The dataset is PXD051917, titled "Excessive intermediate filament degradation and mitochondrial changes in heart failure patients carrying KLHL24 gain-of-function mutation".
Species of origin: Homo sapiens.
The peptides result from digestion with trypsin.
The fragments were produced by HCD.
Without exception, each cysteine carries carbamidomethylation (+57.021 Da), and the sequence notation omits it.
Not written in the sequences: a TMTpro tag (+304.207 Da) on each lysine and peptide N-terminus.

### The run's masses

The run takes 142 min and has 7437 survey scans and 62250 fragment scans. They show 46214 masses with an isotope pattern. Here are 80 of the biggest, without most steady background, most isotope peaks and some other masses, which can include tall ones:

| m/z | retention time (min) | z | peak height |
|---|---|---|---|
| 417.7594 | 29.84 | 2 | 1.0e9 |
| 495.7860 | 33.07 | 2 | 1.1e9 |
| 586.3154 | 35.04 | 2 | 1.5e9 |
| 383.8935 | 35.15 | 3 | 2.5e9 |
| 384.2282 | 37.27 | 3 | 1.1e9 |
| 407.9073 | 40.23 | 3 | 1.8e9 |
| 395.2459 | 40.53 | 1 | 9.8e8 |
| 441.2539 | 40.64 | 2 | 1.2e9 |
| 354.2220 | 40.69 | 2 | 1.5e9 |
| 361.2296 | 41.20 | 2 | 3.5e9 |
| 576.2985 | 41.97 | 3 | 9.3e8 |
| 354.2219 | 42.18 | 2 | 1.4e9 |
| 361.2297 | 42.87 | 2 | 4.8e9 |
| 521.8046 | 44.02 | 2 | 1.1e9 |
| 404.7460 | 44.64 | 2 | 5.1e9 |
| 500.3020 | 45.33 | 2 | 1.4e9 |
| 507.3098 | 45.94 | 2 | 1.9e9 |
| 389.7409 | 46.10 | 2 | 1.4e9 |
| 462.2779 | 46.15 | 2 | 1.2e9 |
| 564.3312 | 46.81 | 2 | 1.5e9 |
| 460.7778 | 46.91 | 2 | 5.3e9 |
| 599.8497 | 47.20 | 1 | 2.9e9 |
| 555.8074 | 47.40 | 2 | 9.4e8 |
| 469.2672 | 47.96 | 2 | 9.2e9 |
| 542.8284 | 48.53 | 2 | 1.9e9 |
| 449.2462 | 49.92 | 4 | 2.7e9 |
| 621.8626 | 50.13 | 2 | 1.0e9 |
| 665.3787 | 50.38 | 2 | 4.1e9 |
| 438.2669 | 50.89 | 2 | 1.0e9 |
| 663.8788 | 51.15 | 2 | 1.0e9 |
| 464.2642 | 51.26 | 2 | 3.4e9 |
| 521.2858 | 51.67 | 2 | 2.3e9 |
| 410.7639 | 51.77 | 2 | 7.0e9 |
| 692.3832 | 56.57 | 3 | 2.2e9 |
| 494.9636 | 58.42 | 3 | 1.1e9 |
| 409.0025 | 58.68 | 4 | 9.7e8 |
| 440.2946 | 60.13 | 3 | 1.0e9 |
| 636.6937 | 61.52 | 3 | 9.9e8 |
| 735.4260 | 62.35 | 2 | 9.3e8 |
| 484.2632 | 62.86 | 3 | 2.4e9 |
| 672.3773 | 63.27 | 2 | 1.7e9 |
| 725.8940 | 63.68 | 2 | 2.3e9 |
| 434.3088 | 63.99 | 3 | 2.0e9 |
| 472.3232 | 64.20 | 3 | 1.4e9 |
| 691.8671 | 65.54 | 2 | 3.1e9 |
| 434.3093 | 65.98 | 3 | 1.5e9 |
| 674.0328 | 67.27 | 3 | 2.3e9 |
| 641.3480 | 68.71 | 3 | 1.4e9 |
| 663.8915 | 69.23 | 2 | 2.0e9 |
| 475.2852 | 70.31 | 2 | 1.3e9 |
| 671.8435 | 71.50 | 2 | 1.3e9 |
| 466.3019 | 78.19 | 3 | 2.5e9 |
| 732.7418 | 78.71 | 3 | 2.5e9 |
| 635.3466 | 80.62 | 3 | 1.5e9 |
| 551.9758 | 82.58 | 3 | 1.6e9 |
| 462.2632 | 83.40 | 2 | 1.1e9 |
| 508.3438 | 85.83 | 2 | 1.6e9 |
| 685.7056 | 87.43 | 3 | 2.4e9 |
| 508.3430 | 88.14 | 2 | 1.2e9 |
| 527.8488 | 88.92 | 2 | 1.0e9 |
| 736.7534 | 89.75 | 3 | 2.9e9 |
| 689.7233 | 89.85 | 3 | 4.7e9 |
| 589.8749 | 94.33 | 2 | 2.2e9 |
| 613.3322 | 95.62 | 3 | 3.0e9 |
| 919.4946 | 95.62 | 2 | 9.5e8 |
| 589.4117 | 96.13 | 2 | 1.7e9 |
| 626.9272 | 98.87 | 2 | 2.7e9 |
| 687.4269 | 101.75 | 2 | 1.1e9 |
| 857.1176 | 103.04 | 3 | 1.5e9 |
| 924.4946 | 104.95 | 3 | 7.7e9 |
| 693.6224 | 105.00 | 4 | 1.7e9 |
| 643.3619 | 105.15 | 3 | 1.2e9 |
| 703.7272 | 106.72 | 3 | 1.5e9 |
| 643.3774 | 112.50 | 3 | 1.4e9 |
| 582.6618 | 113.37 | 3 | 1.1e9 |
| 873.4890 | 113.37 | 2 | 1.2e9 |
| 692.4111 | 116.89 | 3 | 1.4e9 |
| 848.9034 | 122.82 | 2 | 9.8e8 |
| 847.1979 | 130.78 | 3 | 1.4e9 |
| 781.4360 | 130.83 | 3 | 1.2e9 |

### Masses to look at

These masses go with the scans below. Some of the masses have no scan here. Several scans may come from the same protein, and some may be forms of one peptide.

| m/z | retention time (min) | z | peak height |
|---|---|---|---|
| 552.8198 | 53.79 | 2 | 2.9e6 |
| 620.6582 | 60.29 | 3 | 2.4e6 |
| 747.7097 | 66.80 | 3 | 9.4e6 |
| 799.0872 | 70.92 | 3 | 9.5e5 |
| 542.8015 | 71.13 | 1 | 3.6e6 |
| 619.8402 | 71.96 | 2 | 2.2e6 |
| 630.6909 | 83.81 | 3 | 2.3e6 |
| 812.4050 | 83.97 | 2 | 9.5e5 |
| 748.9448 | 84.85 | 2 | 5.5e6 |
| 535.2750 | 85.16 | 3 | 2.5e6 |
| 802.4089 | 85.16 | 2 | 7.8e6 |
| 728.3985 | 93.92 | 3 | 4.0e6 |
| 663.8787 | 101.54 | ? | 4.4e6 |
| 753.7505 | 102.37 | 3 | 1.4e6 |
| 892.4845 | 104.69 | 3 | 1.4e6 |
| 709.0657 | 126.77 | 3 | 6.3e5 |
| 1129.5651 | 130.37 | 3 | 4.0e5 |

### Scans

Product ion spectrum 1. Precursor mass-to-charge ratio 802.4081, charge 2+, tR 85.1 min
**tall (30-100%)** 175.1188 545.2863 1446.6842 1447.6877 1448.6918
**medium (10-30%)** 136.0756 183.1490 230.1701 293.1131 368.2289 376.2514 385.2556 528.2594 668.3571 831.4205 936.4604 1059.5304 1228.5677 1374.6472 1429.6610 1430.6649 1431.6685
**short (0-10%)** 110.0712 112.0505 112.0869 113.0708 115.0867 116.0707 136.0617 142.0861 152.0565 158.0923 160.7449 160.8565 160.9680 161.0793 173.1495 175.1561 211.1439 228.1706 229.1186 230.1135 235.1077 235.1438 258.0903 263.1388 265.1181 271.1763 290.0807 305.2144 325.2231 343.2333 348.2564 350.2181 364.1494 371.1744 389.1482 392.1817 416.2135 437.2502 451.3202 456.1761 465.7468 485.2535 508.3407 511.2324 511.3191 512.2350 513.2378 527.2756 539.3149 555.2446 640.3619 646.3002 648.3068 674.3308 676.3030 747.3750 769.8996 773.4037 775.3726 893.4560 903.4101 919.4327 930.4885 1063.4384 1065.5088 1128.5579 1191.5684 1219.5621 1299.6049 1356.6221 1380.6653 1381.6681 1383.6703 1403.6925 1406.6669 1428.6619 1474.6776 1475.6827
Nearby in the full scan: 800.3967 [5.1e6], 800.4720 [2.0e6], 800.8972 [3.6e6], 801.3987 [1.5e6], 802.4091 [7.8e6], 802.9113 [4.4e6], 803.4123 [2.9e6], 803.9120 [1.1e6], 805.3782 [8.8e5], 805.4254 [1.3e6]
Candidates, best first:
#1 AYEYVECPIR | 99%
Annotation: 175.12: y1, 385.26: y3, 545.29: y4, 674.33: y5, 773.40: y6, 936.46: y7, 1065.51: y8, 1228.57: y9, 376.25: b1, 539.31: b2, 668.36: b3, 831.42: b4, 930.49: b5, 1059.53: b6, 1219.56: b7, 158.09: y1-NH3, 271.18: y2-NH3, 368.23: y3-NH3, 527.28: y4-H2O, 528.26: y4-NH3, 919.43: y7-NH3, 348.26: a1, 511.32: a2, 640.36: a3, 1191.57: a7, 371.17: int(CPI), 389.15: int(VEC), 392.18: int(EYV), 456.18: int(YEY), 555.24: int(YEYV), 112.09: Imm-R-NH3, 136.08: Imm-Y, 305.21: whole tag

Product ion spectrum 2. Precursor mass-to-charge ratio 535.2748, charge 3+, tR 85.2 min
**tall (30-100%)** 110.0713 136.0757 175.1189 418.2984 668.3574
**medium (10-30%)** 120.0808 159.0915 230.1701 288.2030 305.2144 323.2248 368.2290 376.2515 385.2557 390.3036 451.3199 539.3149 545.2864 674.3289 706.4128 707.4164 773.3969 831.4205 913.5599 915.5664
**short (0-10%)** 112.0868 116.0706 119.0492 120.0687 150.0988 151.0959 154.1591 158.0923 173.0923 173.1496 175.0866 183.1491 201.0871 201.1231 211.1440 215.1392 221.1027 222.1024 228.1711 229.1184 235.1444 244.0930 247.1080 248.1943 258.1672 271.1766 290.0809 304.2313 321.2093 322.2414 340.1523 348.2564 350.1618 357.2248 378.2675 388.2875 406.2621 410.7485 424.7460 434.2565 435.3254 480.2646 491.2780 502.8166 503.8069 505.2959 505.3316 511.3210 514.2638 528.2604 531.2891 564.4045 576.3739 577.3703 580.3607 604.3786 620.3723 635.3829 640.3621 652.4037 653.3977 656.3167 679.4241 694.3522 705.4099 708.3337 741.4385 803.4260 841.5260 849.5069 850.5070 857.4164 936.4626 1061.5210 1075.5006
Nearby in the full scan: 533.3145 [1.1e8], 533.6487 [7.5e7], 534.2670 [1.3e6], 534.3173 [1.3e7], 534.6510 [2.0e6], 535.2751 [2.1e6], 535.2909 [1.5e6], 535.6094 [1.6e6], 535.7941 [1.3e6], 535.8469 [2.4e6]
The same neutral mass as scan 1, in a different charge state and at about the same time. The peaks in common include scan 1's b3, b4, y1, y3, y4, y5, y6 and y7.
Candidates, best first:
#1 AYEYVECPIR | 99%
Annotation: 175.12: y1, 288.20: y2, 385.26: y3, 545.29: y4, 674.33: y5, 773.40: y6, 936.46: y7, 376.25: b1, 539.31: b2, 668.36: b3, 831.42: b4, 158.09: y1-NH3, 271.18: y2-NH3, 368.23: y3-NH3, 528.26: y4-NH3, 656.32: y5-H2O, 348.26: a1, 511.32: a2, 640.36: a3, 803.43: a4, 183.15: int(PI-CO), 201.12: int(VE-CO), 211.14: int(PI), 229.12: int(VE), 290.08: int(EC), 112.09: Imm-R-NH3, 136.08: Imm-Y, 305.21: whole tag

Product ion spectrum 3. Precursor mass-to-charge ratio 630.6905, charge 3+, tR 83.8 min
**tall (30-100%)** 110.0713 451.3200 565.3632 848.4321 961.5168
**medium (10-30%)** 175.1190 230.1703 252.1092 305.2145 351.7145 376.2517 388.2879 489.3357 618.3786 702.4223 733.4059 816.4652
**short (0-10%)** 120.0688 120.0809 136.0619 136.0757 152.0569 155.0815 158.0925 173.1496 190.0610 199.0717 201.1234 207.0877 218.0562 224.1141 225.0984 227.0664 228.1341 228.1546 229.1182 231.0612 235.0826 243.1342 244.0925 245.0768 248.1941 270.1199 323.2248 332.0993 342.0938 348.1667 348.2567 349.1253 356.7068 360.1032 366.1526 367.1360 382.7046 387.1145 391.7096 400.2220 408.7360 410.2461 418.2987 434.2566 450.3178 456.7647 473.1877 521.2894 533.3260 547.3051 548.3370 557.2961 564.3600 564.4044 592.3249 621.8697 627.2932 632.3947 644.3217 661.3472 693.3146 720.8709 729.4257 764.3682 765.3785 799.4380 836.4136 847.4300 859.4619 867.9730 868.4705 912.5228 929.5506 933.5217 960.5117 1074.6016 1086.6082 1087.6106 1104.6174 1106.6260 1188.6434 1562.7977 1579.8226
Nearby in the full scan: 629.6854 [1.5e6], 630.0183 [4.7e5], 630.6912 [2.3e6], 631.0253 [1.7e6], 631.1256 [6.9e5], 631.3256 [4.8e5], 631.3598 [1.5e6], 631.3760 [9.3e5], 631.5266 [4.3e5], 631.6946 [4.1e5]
Candidates, best first:
#1 ALEDDIINHNK | 99%
Annotation: 451.32: y1, 565.36: y2, 702.42: y3, 351.71: y3(2+), 816.47: y4, 408.74: y4(2+), 929.55: y5, 376.25: b1, 489.34: b2, 618.38: b3, 733.41: b4, 848.43: b5, 961.52: b6, 1074.60: b7, 1188.64: b8, 548.34: y2-NH3, 799.44: y4-NH3, 400.22: y4-NH3(2+), 912.52: y5-NH3, 456.76: y5-NH3(2+), 348.26: a1, 933.52: a6, 201.12: int(DI-CO), 224.11: int(NH-CO), 227.07: int(ED-H2O), 228.13: int(IN), 229.12: int(DI), 231.06: int(DD), 243.13: int(LE), 245.08: int(ED), 252.11: int(NH), 342.09: int(EDD-H2O), 360.10: int(EDD), 366.15: int(NHN), 473.19: int(LEDD), 110.07: Imm-H, 305.21: whole tag

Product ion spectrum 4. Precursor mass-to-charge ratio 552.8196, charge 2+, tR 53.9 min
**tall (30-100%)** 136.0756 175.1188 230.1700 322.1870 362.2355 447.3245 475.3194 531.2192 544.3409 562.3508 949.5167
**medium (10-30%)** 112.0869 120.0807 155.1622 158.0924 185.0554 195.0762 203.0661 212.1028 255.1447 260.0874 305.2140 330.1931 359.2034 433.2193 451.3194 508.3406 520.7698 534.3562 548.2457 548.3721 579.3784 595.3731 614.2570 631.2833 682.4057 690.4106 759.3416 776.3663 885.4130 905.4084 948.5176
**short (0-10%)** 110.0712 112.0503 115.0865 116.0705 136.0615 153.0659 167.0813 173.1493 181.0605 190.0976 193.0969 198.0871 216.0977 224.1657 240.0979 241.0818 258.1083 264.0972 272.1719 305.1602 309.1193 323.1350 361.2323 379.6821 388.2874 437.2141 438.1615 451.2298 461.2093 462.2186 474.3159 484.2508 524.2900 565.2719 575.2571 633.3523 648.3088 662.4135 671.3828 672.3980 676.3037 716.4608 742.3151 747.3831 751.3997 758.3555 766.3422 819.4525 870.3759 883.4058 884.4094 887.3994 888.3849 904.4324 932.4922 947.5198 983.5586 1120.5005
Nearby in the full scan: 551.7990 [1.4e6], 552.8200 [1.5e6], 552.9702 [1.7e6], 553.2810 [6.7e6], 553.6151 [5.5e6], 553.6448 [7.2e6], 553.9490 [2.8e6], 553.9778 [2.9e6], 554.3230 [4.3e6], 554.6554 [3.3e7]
Candidates, best first:
#1 EQALSPR | 90%
Annotation: 175.12: y1, 272.17: y2, 359.20: y3, 671.38: y6, 633.35: b3, 158.09: y1-NH3, 255.14: y2-NH3, 112.09: Imm-R-NH3, 305.21: whole tag

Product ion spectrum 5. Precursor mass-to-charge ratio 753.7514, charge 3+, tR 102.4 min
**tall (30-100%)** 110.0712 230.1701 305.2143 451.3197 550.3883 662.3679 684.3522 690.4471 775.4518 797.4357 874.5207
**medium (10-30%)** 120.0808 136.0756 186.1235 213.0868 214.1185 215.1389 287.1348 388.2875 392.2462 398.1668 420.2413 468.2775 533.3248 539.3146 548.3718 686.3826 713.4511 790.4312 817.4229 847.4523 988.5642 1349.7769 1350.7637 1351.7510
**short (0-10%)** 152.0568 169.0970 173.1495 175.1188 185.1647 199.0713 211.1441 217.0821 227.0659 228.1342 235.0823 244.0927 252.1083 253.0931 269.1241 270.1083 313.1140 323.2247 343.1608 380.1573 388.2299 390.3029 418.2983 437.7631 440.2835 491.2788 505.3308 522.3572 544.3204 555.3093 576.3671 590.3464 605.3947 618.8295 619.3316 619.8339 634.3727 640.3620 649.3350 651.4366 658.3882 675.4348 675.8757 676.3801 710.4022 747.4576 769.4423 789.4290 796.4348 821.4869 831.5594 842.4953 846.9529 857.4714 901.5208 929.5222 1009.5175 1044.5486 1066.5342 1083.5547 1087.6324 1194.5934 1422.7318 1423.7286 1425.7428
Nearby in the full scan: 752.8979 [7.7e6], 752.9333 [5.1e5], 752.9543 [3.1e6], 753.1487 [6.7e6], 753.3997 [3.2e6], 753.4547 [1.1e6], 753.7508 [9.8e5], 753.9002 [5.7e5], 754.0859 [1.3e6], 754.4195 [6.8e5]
Candidates, best first:
#1 DIEIVNVQDSEYVK | 99%
Annotation: 451.32: y1, 550.39: y2, 713.45: y3, 842.50: y4, 929.52: y5, 1044.55: y6, 420.24: b1, 533.32: b2, 662.37: b3, 775.45: b4, 874.52: b5, 988.56: b6, 1087.63: b7, 790.43: y11-H2O(2+), 392.25: a1, 505.33: a2, 634.37: a3, 747.46: a4, 343.16: int(VQD), 136.08: Imm-Y, 305.21: whole tag

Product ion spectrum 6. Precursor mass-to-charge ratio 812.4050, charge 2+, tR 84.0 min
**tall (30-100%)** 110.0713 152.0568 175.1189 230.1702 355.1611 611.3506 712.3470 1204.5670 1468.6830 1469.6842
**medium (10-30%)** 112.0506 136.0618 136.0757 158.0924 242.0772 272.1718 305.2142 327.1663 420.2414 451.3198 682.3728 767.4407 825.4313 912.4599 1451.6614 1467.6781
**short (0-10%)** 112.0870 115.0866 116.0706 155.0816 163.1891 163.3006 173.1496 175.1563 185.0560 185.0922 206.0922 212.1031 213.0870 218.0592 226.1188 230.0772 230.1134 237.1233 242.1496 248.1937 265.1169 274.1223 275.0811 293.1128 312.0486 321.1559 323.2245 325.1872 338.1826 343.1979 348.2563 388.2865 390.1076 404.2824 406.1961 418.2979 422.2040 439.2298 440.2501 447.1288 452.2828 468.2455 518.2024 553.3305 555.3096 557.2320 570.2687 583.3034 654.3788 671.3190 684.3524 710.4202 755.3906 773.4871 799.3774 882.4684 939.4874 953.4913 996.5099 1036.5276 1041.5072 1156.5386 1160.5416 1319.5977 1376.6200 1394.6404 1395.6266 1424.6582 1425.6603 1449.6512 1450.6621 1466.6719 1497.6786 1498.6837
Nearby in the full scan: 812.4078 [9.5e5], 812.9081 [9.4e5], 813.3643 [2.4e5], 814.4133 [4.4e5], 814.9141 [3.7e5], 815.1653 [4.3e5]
Candidates, best first:
#1 DYELQTMTYR | 99%
Annotation: 175.12: y1, 338.18: y2, 439.23: y3, 570.27: y4, 671.32: y5, 799.38: y6, 912.46: y7, 1041.51: y8, 1204.57: y9, 420.24: b1, 583.30: b2, 712.35: b3, 825.43: b4, 953.49: b5, 158.09: y1-NH3, 321.16: y2-NH3, 422.20: y3-NH3, 1036.53: b6-H2O, 555.31: a2, 684.35: a3, 325.19: int(LQT-H2O), 343.20: int(LQT), 406.20: int(YEL), 112.09: Imm-R-NH3, 136.08: Imm-Y, 305.21: whole tag

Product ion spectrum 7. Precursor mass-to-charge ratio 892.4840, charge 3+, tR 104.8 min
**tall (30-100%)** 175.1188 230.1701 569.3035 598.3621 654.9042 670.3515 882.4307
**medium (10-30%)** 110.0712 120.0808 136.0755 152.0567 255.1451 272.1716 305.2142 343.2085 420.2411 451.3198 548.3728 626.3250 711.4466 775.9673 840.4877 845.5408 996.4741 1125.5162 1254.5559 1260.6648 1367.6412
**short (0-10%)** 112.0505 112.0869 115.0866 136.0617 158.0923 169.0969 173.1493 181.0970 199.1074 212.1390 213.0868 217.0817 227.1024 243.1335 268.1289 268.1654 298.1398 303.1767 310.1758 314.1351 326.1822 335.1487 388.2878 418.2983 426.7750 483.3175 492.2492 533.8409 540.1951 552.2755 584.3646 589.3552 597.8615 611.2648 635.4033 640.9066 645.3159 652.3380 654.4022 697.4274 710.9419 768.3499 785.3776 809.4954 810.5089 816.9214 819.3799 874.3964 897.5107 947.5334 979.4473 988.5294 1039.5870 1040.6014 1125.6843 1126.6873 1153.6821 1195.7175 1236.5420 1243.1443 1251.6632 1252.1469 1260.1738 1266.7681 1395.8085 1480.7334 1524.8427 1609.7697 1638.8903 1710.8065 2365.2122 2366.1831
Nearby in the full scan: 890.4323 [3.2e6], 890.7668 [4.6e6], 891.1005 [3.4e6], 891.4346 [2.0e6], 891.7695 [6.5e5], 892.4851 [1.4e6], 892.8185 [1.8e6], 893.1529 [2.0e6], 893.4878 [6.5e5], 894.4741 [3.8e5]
Candidates, best first:
#1 DKLTELLEENPDTPEAPR | 99%
Annotation: 175.12: y1, 272.17: y2, 343.21: y3, 569.30: y5, 670.35: y6, 785.38: y7, 882.43: y8, 996.47: y9, 1125.52: y10, 1254.56: y11, 1367.64: y12, 1480.73: y13, 1609.77: y14, 1710.81: y15, 420.24: b1, 426.78: b2(2+), 483.32: b3(2+), 533.84: b4(2+), 1195.72: b5, 598.36: b5(2+), 654.90: b6(2+), 711.45: b7(2+), 775.97: b8(2+), 840.49: b9(2+), 897.51: b10(2+), 158.09: y1-NH3, 255.15: y2-NH3, 326.18: y3-NH3, 552.28: y5-NH3, 652.34: y6-H2O, 768.35: y7-NH3, 979.45: y9-NH3, 1236.54: y11-H2O, 589.36: b5-H2O(2+), 169.10: int(AP), 181.10: int(TP-H2O), 199.11: int(TP), 213.09: int(PD), 217.08: int(DT), 227.10: int(PE), 243.13: int(EL), 298.14: int(PEA), 314.14: int(PDT), 611.26: int(PDTPEA), 112.09: Imm-R-NH3, 305.21: whole tag

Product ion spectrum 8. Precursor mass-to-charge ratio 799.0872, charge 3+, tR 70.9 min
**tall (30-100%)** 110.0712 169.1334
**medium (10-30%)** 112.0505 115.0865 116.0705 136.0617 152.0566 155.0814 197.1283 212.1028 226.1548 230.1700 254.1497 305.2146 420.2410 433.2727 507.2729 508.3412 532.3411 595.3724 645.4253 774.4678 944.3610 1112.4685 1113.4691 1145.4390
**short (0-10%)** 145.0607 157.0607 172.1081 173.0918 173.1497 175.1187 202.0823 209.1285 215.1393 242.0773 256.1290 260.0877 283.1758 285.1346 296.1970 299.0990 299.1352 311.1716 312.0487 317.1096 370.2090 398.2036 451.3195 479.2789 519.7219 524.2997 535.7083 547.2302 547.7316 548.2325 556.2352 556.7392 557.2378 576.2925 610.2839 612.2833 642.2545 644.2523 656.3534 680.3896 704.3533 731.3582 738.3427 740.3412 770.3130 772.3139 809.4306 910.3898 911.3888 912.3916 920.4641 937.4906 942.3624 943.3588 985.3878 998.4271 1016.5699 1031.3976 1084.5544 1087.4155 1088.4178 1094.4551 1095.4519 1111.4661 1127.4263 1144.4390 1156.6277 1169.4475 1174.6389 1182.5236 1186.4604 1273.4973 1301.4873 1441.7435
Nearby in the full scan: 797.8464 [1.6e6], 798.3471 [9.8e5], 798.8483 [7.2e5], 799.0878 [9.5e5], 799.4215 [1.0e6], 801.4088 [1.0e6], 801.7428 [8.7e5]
Candidates, best first:
#1 QVIEQNGTHFQEGDGK | 99%
Annotation: 451.32: y1, 508.34: y2, 680.39: y4, 809.43: y5, 937.49: y6, 1084.55: y7, 433.27: b1, 532.34: b2, 645.43: b3, 774.47: b4, 1016.57: b6, 1174.64: b8, 656.35: b9(2+), 920.46: y6-NH3, 1156.63: b8-H2O, 1441.74: b10-NH3, 110.07: Imm-H, 305.21: whole tag

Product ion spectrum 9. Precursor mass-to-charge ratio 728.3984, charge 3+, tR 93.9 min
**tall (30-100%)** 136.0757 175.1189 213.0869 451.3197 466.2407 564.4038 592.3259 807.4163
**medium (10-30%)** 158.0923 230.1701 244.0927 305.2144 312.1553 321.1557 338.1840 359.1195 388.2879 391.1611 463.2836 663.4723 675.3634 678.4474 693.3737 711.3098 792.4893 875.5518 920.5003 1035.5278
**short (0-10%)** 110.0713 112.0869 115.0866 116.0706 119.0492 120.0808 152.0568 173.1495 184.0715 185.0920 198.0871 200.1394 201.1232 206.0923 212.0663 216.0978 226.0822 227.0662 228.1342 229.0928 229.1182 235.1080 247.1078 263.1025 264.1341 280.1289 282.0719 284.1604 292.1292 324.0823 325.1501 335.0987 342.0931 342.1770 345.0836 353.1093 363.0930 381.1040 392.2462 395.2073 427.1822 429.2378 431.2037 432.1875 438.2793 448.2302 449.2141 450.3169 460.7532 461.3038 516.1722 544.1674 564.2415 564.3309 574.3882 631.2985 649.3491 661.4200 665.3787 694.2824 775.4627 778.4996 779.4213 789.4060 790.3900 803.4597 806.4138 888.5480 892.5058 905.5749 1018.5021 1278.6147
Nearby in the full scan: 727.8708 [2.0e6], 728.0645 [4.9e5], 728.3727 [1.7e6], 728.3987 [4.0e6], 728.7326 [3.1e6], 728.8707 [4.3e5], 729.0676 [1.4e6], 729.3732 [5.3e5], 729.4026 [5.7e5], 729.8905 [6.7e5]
Candidates, best first:
#1 SAETNIDQDINNLK | 99%
Annotation: 451.32: y1, 564.40: y2, 678.45: y3, 792.49: y4, 905.57: y5, 392.25: b1, 463.28: b2, 592.33: b3, 693.37: b4, 807.42: b5, 920.50: b6, 1035.53: b7, 1278.61: b9, 661.42: y3-NH3, 775.46: y4-NH3, 888.55: y5-NH3, 675.36: b4-H2O, 789.41: b5-H2O, 790.39: b5-NH3, 1018.50: b7-NH3, 564.33: a3, 665.38: a4, 779.42: a5, 892.51: a6, 342.18: int(INN), 359.12: int(DQD), 305.21: whole tag

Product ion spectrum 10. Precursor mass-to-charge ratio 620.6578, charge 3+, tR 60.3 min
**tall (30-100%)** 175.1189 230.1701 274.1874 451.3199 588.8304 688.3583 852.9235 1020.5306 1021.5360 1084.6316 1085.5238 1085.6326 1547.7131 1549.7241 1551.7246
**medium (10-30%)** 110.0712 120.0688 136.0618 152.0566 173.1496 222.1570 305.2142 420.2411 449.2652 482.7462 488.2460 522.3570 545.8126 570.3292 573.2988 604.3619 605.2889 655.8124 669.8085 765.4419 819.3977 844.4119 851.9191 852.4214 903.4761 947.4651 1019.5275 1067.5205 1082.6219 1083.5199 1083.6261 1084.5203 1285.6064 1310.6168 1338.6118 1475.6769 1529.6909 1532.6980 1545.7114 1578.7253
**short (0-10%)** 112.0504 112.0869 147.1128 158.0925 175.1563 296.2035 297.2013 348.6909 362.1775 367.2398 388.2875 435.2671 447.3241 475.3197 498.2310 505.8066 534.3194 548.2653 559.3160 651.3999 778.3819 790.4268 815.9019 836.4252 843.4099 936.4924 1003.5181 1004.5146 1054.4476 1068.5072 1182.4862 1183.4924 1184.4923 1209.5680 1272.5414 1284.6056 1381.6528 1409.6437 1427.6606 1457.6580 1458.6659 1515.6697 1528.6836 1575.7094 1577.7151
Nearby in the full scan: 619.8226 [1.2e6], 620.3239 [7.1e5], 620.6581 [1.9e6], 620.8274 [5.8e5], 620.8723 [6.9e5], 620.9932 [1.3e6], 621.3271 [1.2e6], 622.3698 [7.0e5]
Candidates, best first:
#1 DREMQMNEAK | 90%
Annotation: 451.32: y1, 522.36: y2, 651.40: y3, 765.44: y4, 420.24: b1, 836.43: b4, 482.75: b5(2+), 548.27: b6(2+), 1209.57: b7, 605.29: b7(2+), 1338.61: b8, 669.81: b8(2+), 1409.64: b9, 559.32: b2-NH3, 688.36: b3-NH3, 819.40: b4-NH3, 947.47: b5-NH3, 1310.62: a8, 1381.65: a9, 112.09: Imm-R-NH3, 305.21: whole tag

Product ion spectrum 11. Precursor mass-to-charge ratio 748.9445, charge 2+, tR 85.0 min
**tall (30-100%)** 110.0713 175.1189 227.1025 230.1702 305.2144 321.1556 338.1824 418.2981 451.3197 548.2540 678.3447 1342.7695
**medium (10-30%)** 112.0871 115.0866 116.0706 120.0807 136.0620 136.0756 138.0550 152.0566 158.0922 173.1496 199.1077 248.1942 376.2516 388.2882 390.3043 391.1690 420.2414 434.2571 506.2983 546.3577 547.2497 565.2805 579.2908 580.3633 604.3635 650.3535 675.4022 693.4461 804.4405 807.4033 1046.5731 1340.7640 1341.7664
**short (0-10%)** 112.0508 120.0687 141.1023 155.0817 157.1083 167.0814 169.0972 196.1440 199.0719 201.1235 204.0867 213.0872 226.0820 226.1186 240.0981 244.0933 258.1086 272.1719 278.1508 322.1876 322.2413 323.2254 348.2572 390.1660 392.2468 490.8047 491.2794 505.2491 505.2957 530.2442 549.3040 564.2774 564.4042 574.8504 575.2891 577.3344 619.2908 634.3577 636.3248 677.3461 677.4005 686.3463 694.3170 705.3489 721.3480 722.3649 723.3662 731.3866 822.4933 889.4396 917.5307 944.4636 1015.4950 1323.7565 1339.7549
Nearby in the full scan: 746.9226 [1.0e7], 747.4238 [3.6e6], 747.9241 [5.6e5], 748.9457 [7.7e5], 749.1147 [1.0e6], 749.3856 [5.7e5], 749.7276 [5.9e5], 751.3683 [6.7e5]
Candidates, best first:
#1 LQEELEK | 50%
#2 LQEEIEK | 30%
#3 anything else | 20%
Annotation (first sequence): 451.32: y1, 580.36: y2, 693.45: y3, 822.49: y4, 418.30: b1, 546.36: b2, 675.40: b3, 804.44: b4, 917.53: b5, 1046.57: b6, 390.30: a1, 305.21: whole tag

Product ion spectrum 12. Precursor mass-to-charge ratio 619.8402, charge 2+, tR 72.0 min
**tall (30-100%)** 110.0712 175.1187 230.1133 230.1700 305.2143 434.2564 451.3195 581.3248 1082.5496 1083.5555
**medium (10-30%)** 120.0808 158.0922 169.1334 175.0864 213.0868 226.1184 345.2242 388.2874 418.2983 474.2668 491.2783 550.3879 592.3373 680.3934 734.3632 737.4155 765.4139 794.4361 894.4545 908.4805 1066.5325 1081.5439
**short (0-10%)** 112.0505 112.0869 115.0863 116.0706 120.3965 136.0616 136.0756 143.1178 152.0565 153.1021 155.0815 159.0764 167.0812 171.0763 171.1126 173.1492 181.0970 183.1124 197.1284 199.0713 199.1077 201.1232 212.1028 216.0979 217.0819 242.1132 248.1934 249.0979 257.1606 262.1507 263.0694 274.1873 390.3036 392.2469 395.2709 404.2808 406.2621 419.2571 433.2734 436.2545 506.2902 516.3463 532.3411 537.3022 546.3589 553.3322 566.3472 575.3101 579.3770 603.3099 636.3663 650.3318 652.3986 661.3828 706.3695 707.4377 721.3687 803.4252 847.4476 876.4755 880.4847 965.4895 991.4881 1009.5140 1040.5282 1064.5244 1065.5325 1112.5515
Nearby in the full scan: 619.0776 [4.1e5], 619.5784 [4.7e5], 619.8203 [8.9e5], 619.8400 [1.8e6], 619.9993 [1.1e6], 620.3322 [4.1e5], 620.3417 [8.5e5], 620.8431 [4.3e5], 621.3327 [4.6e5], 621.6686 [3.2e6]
Candidates, best first:
#1 MTVEEAVR | 90%
Annotation: 175.12: y1, 274.19: y2, 345.22: y3, 474.27: y4, 603.31: y5, 803.43: y7, 436.25: b1, 537.30: b2, 636.37: b3, 765.41: b4, 894.45: b5, 965.49: b6, 158.09: y1-NH3, 257.16: y2-NH3, 737.42: a4, 112.09: Imm-R-NH3, 305.21: whole tag

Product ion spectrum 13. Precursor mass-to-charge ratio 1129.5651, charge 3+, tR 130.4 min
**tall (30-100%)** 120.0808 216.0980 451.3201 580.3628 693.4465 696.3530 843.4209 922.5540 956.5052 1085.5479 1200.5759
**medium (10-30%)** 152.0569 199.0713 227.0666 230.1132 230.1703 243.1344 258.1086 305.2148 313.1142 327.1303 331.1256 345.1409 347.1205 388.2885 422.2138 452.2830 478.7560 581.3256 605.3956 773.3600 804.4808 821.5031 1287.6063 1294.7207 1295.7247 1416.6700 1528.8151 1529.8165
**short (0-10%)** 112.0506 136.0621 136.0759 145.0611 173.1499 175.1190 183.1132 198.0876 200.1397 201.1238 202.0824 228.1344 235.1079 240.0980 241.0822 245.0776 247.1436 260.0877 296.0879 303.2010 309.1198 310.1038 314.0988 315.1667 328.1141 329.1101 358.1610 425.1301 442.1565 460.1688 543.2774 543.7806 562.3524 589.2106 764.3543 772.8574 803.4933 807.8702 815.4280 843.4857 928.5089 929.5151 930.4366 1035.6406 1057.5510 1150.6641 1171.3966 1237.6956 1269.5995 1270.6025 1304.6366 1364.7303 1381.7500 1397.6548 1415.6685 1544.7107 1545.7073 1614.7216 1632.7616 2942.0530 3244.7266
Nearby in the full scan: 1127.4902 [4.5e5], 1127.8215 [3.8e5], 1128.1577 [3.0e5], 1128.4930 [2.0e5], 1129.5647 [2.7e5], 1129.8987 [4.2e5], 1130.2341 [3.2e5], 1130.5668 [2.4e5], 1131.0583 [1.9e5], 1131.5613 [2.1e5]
Candidates, best first:
#1 FEDFLEDSQESQVFSGSDITQLEK | 99%
Annotation: 451.32: y1, 580.36: y2, 693.45: y3, 821.50: y4, 922.55: y5, 1035.64: y6, 1150.66: y7, 1237.70: y8, 1294.72: y9, 1381.75: y10, 1528.82: y11, 452.28: b1, 581.33: b2, 696.35: b3, 843.42: b4, 956.51: b5, 1085.55: b6, 1200.58: b7, 1287.61: b8, 1415.67: b9, 1544.71: b10, 562.35: y2-H2O, 803.49: y4-H2O, 804.48: y4-NH3, 1364.73: y10-NH3, 1269.60: b8-H2O, 1397.65: b9-H2O, 1614.72: b11-NH3, 815.43: a4, 928.51: a5, 1057.55: a6, 145.06: int(SG), 198.09: int(SQ-H2O), 200.14: int(QV-CO), 216.10: int(SQ), 227.07: int(ED-H2O), 228.13: int(QV), 230.11: int(TQ), 235.11: int(FS), 240.10: int(QE-H2O), 243.13: int(LE), 245.08: int(ED), 247.14: int(VF), 258.11: int(QE), 260.09: int(GSD), 313.11: int(DSQ-H2O), 315.17: int(SQV), 327.13: int(SQE-H2O), 331.13: int(DSQ), 345.14: int(SQE), 347.12: int(SGSD), 358.16: int(LED), 460.17: int(EDSQ), 120.08: Imm-F, 305.21: whole tag, 1270.60: b8-H2O isotope, 1295.72: y9 isotope, 1416.67: b9 isotope, 1529.82: y11 isotope, 1545.71: b10 isotope

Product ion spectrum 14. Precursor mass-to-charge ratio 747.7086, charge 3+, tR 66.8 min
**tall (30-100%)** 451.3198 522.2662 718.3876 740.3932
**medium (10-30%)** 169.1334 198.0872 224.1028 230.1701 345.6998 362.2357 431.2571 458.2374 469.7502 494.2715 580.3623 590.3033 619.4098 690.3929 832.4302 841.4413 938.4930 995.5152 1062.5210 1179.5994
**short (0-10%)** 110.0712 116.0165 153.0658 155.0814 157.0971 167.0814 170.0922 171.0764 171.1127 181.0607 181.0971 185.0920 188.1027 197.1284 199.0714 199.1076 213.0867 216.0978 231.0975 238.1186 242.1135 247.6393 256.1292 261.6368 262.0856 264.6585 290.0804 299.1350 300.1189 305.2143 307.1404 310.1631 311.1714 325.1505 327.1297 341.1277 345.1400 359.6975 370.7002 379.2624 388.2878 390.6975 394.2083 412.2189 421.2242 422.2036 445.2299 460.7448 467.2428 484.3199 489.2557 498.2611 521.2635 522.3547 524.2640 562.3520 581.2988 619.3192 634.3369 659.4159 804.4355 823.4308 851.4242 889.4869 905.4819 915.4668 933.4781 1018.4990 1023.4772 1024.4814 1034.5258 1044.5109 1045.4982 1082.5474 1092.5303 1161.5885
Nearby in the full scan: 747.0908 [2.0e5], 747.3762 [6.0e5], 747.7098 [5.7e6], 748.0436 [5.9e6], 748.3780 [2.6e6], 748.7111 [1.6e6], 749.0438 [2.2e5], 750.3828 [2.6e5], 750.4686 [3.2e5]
Candidates, best first:
#1 GCPVNTEPSGPTCEK | 99%
Annotation: 451.32: y1, 580.36: y2, 740.39: y3, 370.70: y3(2+), 841.44: y4, 421.22: y4(2+), 938.49: y5, 469.75: y5(2+), 995.52: y6, 498.26: y6(2+), 1082.55: y7, 1179.60: y8, 590.30: y8(2+), 362.24: b1, 522.27: b2, 619.32: b3, 718.39: b4, 832.43: b5, 933.48: b6, 1062.52: b7, 562.35: y2-H2O, 823.43: y4-H2O, 412.22: y4-H2O(2+), 460.74: y5-H2O(2+), 489.26: y6-H2O(2+), 1161.59: y8-H2O, 581.30: y8-H2O(2+), 851.42: y13-H2O(2+), 915.47: b6-H2O, 1044.51: b7-H2O, 1045.50: b7-NH3, 494.27: a2, 690.39: a4, 804.44: a5, 905.48: a6, 1034.53: a7, 155.08: int(GP), 157.10: int(PS-CO), 167.08: int(PS-H2O), 169.13: int(PV-CO), 171.11: int(PT-CO), 181.10: int(PT-H2O), 185.09: int(PS), 188.10: int(NT-CO), 197.13: int(PV), 198.09: int(NT-H2O), 199.11: int(PT), 213.09: int(TE-H2O), 216.10: int(NT), 224.10: int(PSG-H2O), 231.10: int(TE), 238.12: int(GPT-H2O), 242.11: int(PSG), 256.13: int(GPT), 262.09: int(TC), 290.08: int(CE), 311.17: int(PVN), 327.13: int(NTE-H2O), 345.14: int(NTE), 305.21: whole tag

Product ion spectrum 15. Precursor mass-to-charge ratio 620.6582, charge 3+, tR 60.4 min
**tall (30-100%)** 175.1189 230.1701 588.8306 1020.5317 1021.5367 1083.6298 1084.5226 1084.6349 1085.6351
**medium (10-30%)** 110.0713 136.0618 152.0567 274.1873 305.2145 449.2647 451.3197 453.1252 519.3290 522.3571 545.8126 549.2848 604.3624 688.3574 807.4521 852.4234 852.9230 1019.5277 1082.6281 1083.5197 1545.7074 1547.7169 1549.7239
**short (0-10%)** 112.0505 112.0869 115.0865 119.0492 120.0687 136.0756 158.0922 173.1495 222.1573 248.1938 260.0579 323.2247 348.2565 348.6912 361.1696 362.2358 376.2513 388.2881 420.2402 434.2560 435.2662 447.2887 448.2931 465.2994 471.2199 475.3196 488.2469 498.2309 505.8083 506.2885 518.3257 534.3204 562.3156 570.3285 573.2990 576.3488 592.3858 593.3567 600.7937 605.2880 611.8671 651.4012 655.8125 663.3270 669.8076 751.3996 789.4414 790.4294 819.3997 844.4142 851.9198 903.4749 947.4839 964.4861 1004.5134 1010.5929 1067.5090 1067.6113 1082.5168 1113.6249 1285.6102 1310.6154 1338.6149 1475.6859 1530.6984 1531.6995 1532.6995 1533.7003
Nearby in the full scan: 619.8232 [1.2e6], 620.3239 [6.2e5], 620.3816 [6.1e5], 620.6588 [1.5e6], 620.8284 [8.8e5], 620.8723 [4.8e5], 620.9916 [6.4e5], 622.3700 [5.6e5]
Same precursor as scan 10 and at about the same time. The peaks in common include scan 10's b1, b7(2+), b8, b8(2+), y1, y2 and y3.
Candidates, best first:
#1 DREMQMNEAK | 90%
Annotation: 451.32: y1, 522.36: y2, 651.40: y3, 420.24: b1, 576.35: b2, 964.49: b5, 605.29: b7(2+), 1338.61: b8, 669.81: b8(2+), 688.36: b3-NH3, 819.40: b4-NH3, 1310.62: a8, 112.09: Imm-R-NH3, 305.21: whole tag

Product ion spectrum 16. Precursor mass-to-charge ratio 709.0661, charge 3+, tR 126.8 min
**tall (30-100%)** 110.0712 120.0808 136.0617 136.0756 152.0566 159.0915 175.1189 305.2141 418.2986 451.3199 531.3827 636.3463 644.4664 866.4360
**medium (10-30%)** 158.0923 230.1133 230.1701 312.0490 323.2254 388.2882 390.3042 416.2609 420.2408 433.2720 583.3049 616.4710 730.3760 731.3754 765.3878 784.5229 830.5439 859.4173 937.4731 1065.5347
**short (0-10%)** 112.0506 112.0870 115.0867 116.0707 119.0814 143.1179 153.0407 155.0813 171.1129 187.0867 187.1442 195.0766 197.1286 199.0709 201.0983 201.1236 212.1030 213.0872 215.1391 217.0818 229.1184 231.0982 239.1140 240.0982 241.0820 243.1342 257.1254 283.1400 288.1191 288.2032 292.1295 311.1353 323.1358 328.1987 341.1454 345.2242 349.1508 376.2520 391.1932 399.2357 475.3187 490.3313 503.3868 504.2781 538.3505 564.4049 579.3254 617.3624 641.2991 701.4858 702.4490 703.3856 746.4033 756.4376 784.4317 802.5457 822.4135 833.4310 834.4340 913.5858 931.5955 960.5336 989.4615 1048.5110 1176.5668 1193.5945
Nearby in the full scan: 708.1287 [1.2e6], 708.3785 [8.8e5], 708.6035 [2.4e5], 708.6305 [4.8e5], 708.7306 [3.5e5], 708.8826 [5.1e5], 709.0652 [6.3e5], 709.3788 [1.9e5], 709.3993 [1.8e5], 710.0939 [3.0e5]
Candidates, best first:
#1 LLLWTQQATEGYAGIR isolated at M+1 | 99%
Annotation: 175.12: y1, 288.20: y2, 345.22: y3, 416.26: y4, 579.33: y5, 636.35: y6, 765.39: y7, 866.44: y8, 937.47: y9, 1065.53: y10, 1193.59: y11, 418.30: b1, 531.38: b2, 644.47: b3, 830.54: b4, 931.60: b5, 158.09: y1-NH3, 328.20: y3-NH3, 399.24: y4-NH3, 1048.51: y10-NH3, 1176.57: y11-NH3, 913.59: b5-H2O, 390.30: a1, 503.39: a2, 616.47: a3, 802.55: a4, 143.12: int(GI-CO), 171.11: int(GI), 212.10: int(TQ-H2O), 213.09: int(TE-H2O), 230.11: int(TQ), 231.10: int(TE), 257.13: int(QQ), 288.12: int(TEG), 292.13: int(GYA), 349.15: int(GYAG), 112.09: Imm-R-NH3, 136.08: Imm-Y, 159.09: Imm-W, 305.21: whole tag

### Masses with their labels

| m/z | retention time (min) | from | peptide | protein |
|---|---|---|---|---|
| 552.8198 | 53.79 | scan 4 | EQALSPR | DST |
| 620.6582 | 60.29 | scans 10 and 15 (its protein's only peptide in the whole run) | DREMQMNEAK | ATG16L1 (rests on one peptide) |
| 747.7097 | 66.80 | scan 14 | GCPVNTEPSGPTCEK | HCCS |
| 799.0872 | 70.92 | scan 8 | QVIEQNGTHFQEGDGK | DST |
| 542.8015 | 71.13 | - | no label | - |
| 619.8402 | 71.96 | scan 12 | MTVEEAVR | DST |
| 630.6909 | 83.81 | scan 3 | ALEDDIINHNK | DST |
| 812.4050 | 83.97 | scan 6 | DYELQTMTYR | DST |
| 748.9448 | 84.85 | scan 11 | LQEELEK (uncertain) | DST (or a close relative), if the peptide is right |
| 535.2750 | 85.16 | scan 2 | AYEYVECPIR | HCCS |
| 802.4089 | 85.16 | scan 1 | AYEYVECPIR | HCCS |
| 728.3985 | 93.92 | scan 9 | SAETNIDQDINNLK | DST |
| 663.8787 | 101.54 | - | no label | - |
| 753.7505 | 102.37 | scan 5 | DIEIVNVQDSEYVK | DST |
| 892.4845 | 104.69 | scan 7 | DKLTELLEENPDTPEAPR | DST |
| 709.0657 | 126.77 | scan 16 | LLLWTQQATEGYAGIR isolated at M+1 | DST |
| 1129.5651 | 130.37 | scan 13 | FEDFLEDSQESQVFSGSDITQLEK | DST |

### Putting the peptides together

- Scans 1, 2 and 14: 2 peptides of Holocytochrome c-type synthase (HCCS, P53701). These scans cover residues 34-48 and 60-69 of its 268 residues.
- Scans 3, 4, 5, 6, 7, 8, 9, 12, 13 and 16: 10 peptides of Dystonin (DST, Q03001). These scans cover residues 157-172, 1016-1039, 1364-1373, 1794-1801, 3119-3125, 3538-3551, 3802-3817, 4577-4594, 5546-5556 and 6560-6573 of its 7570 residues. Scan 11 may belong here too.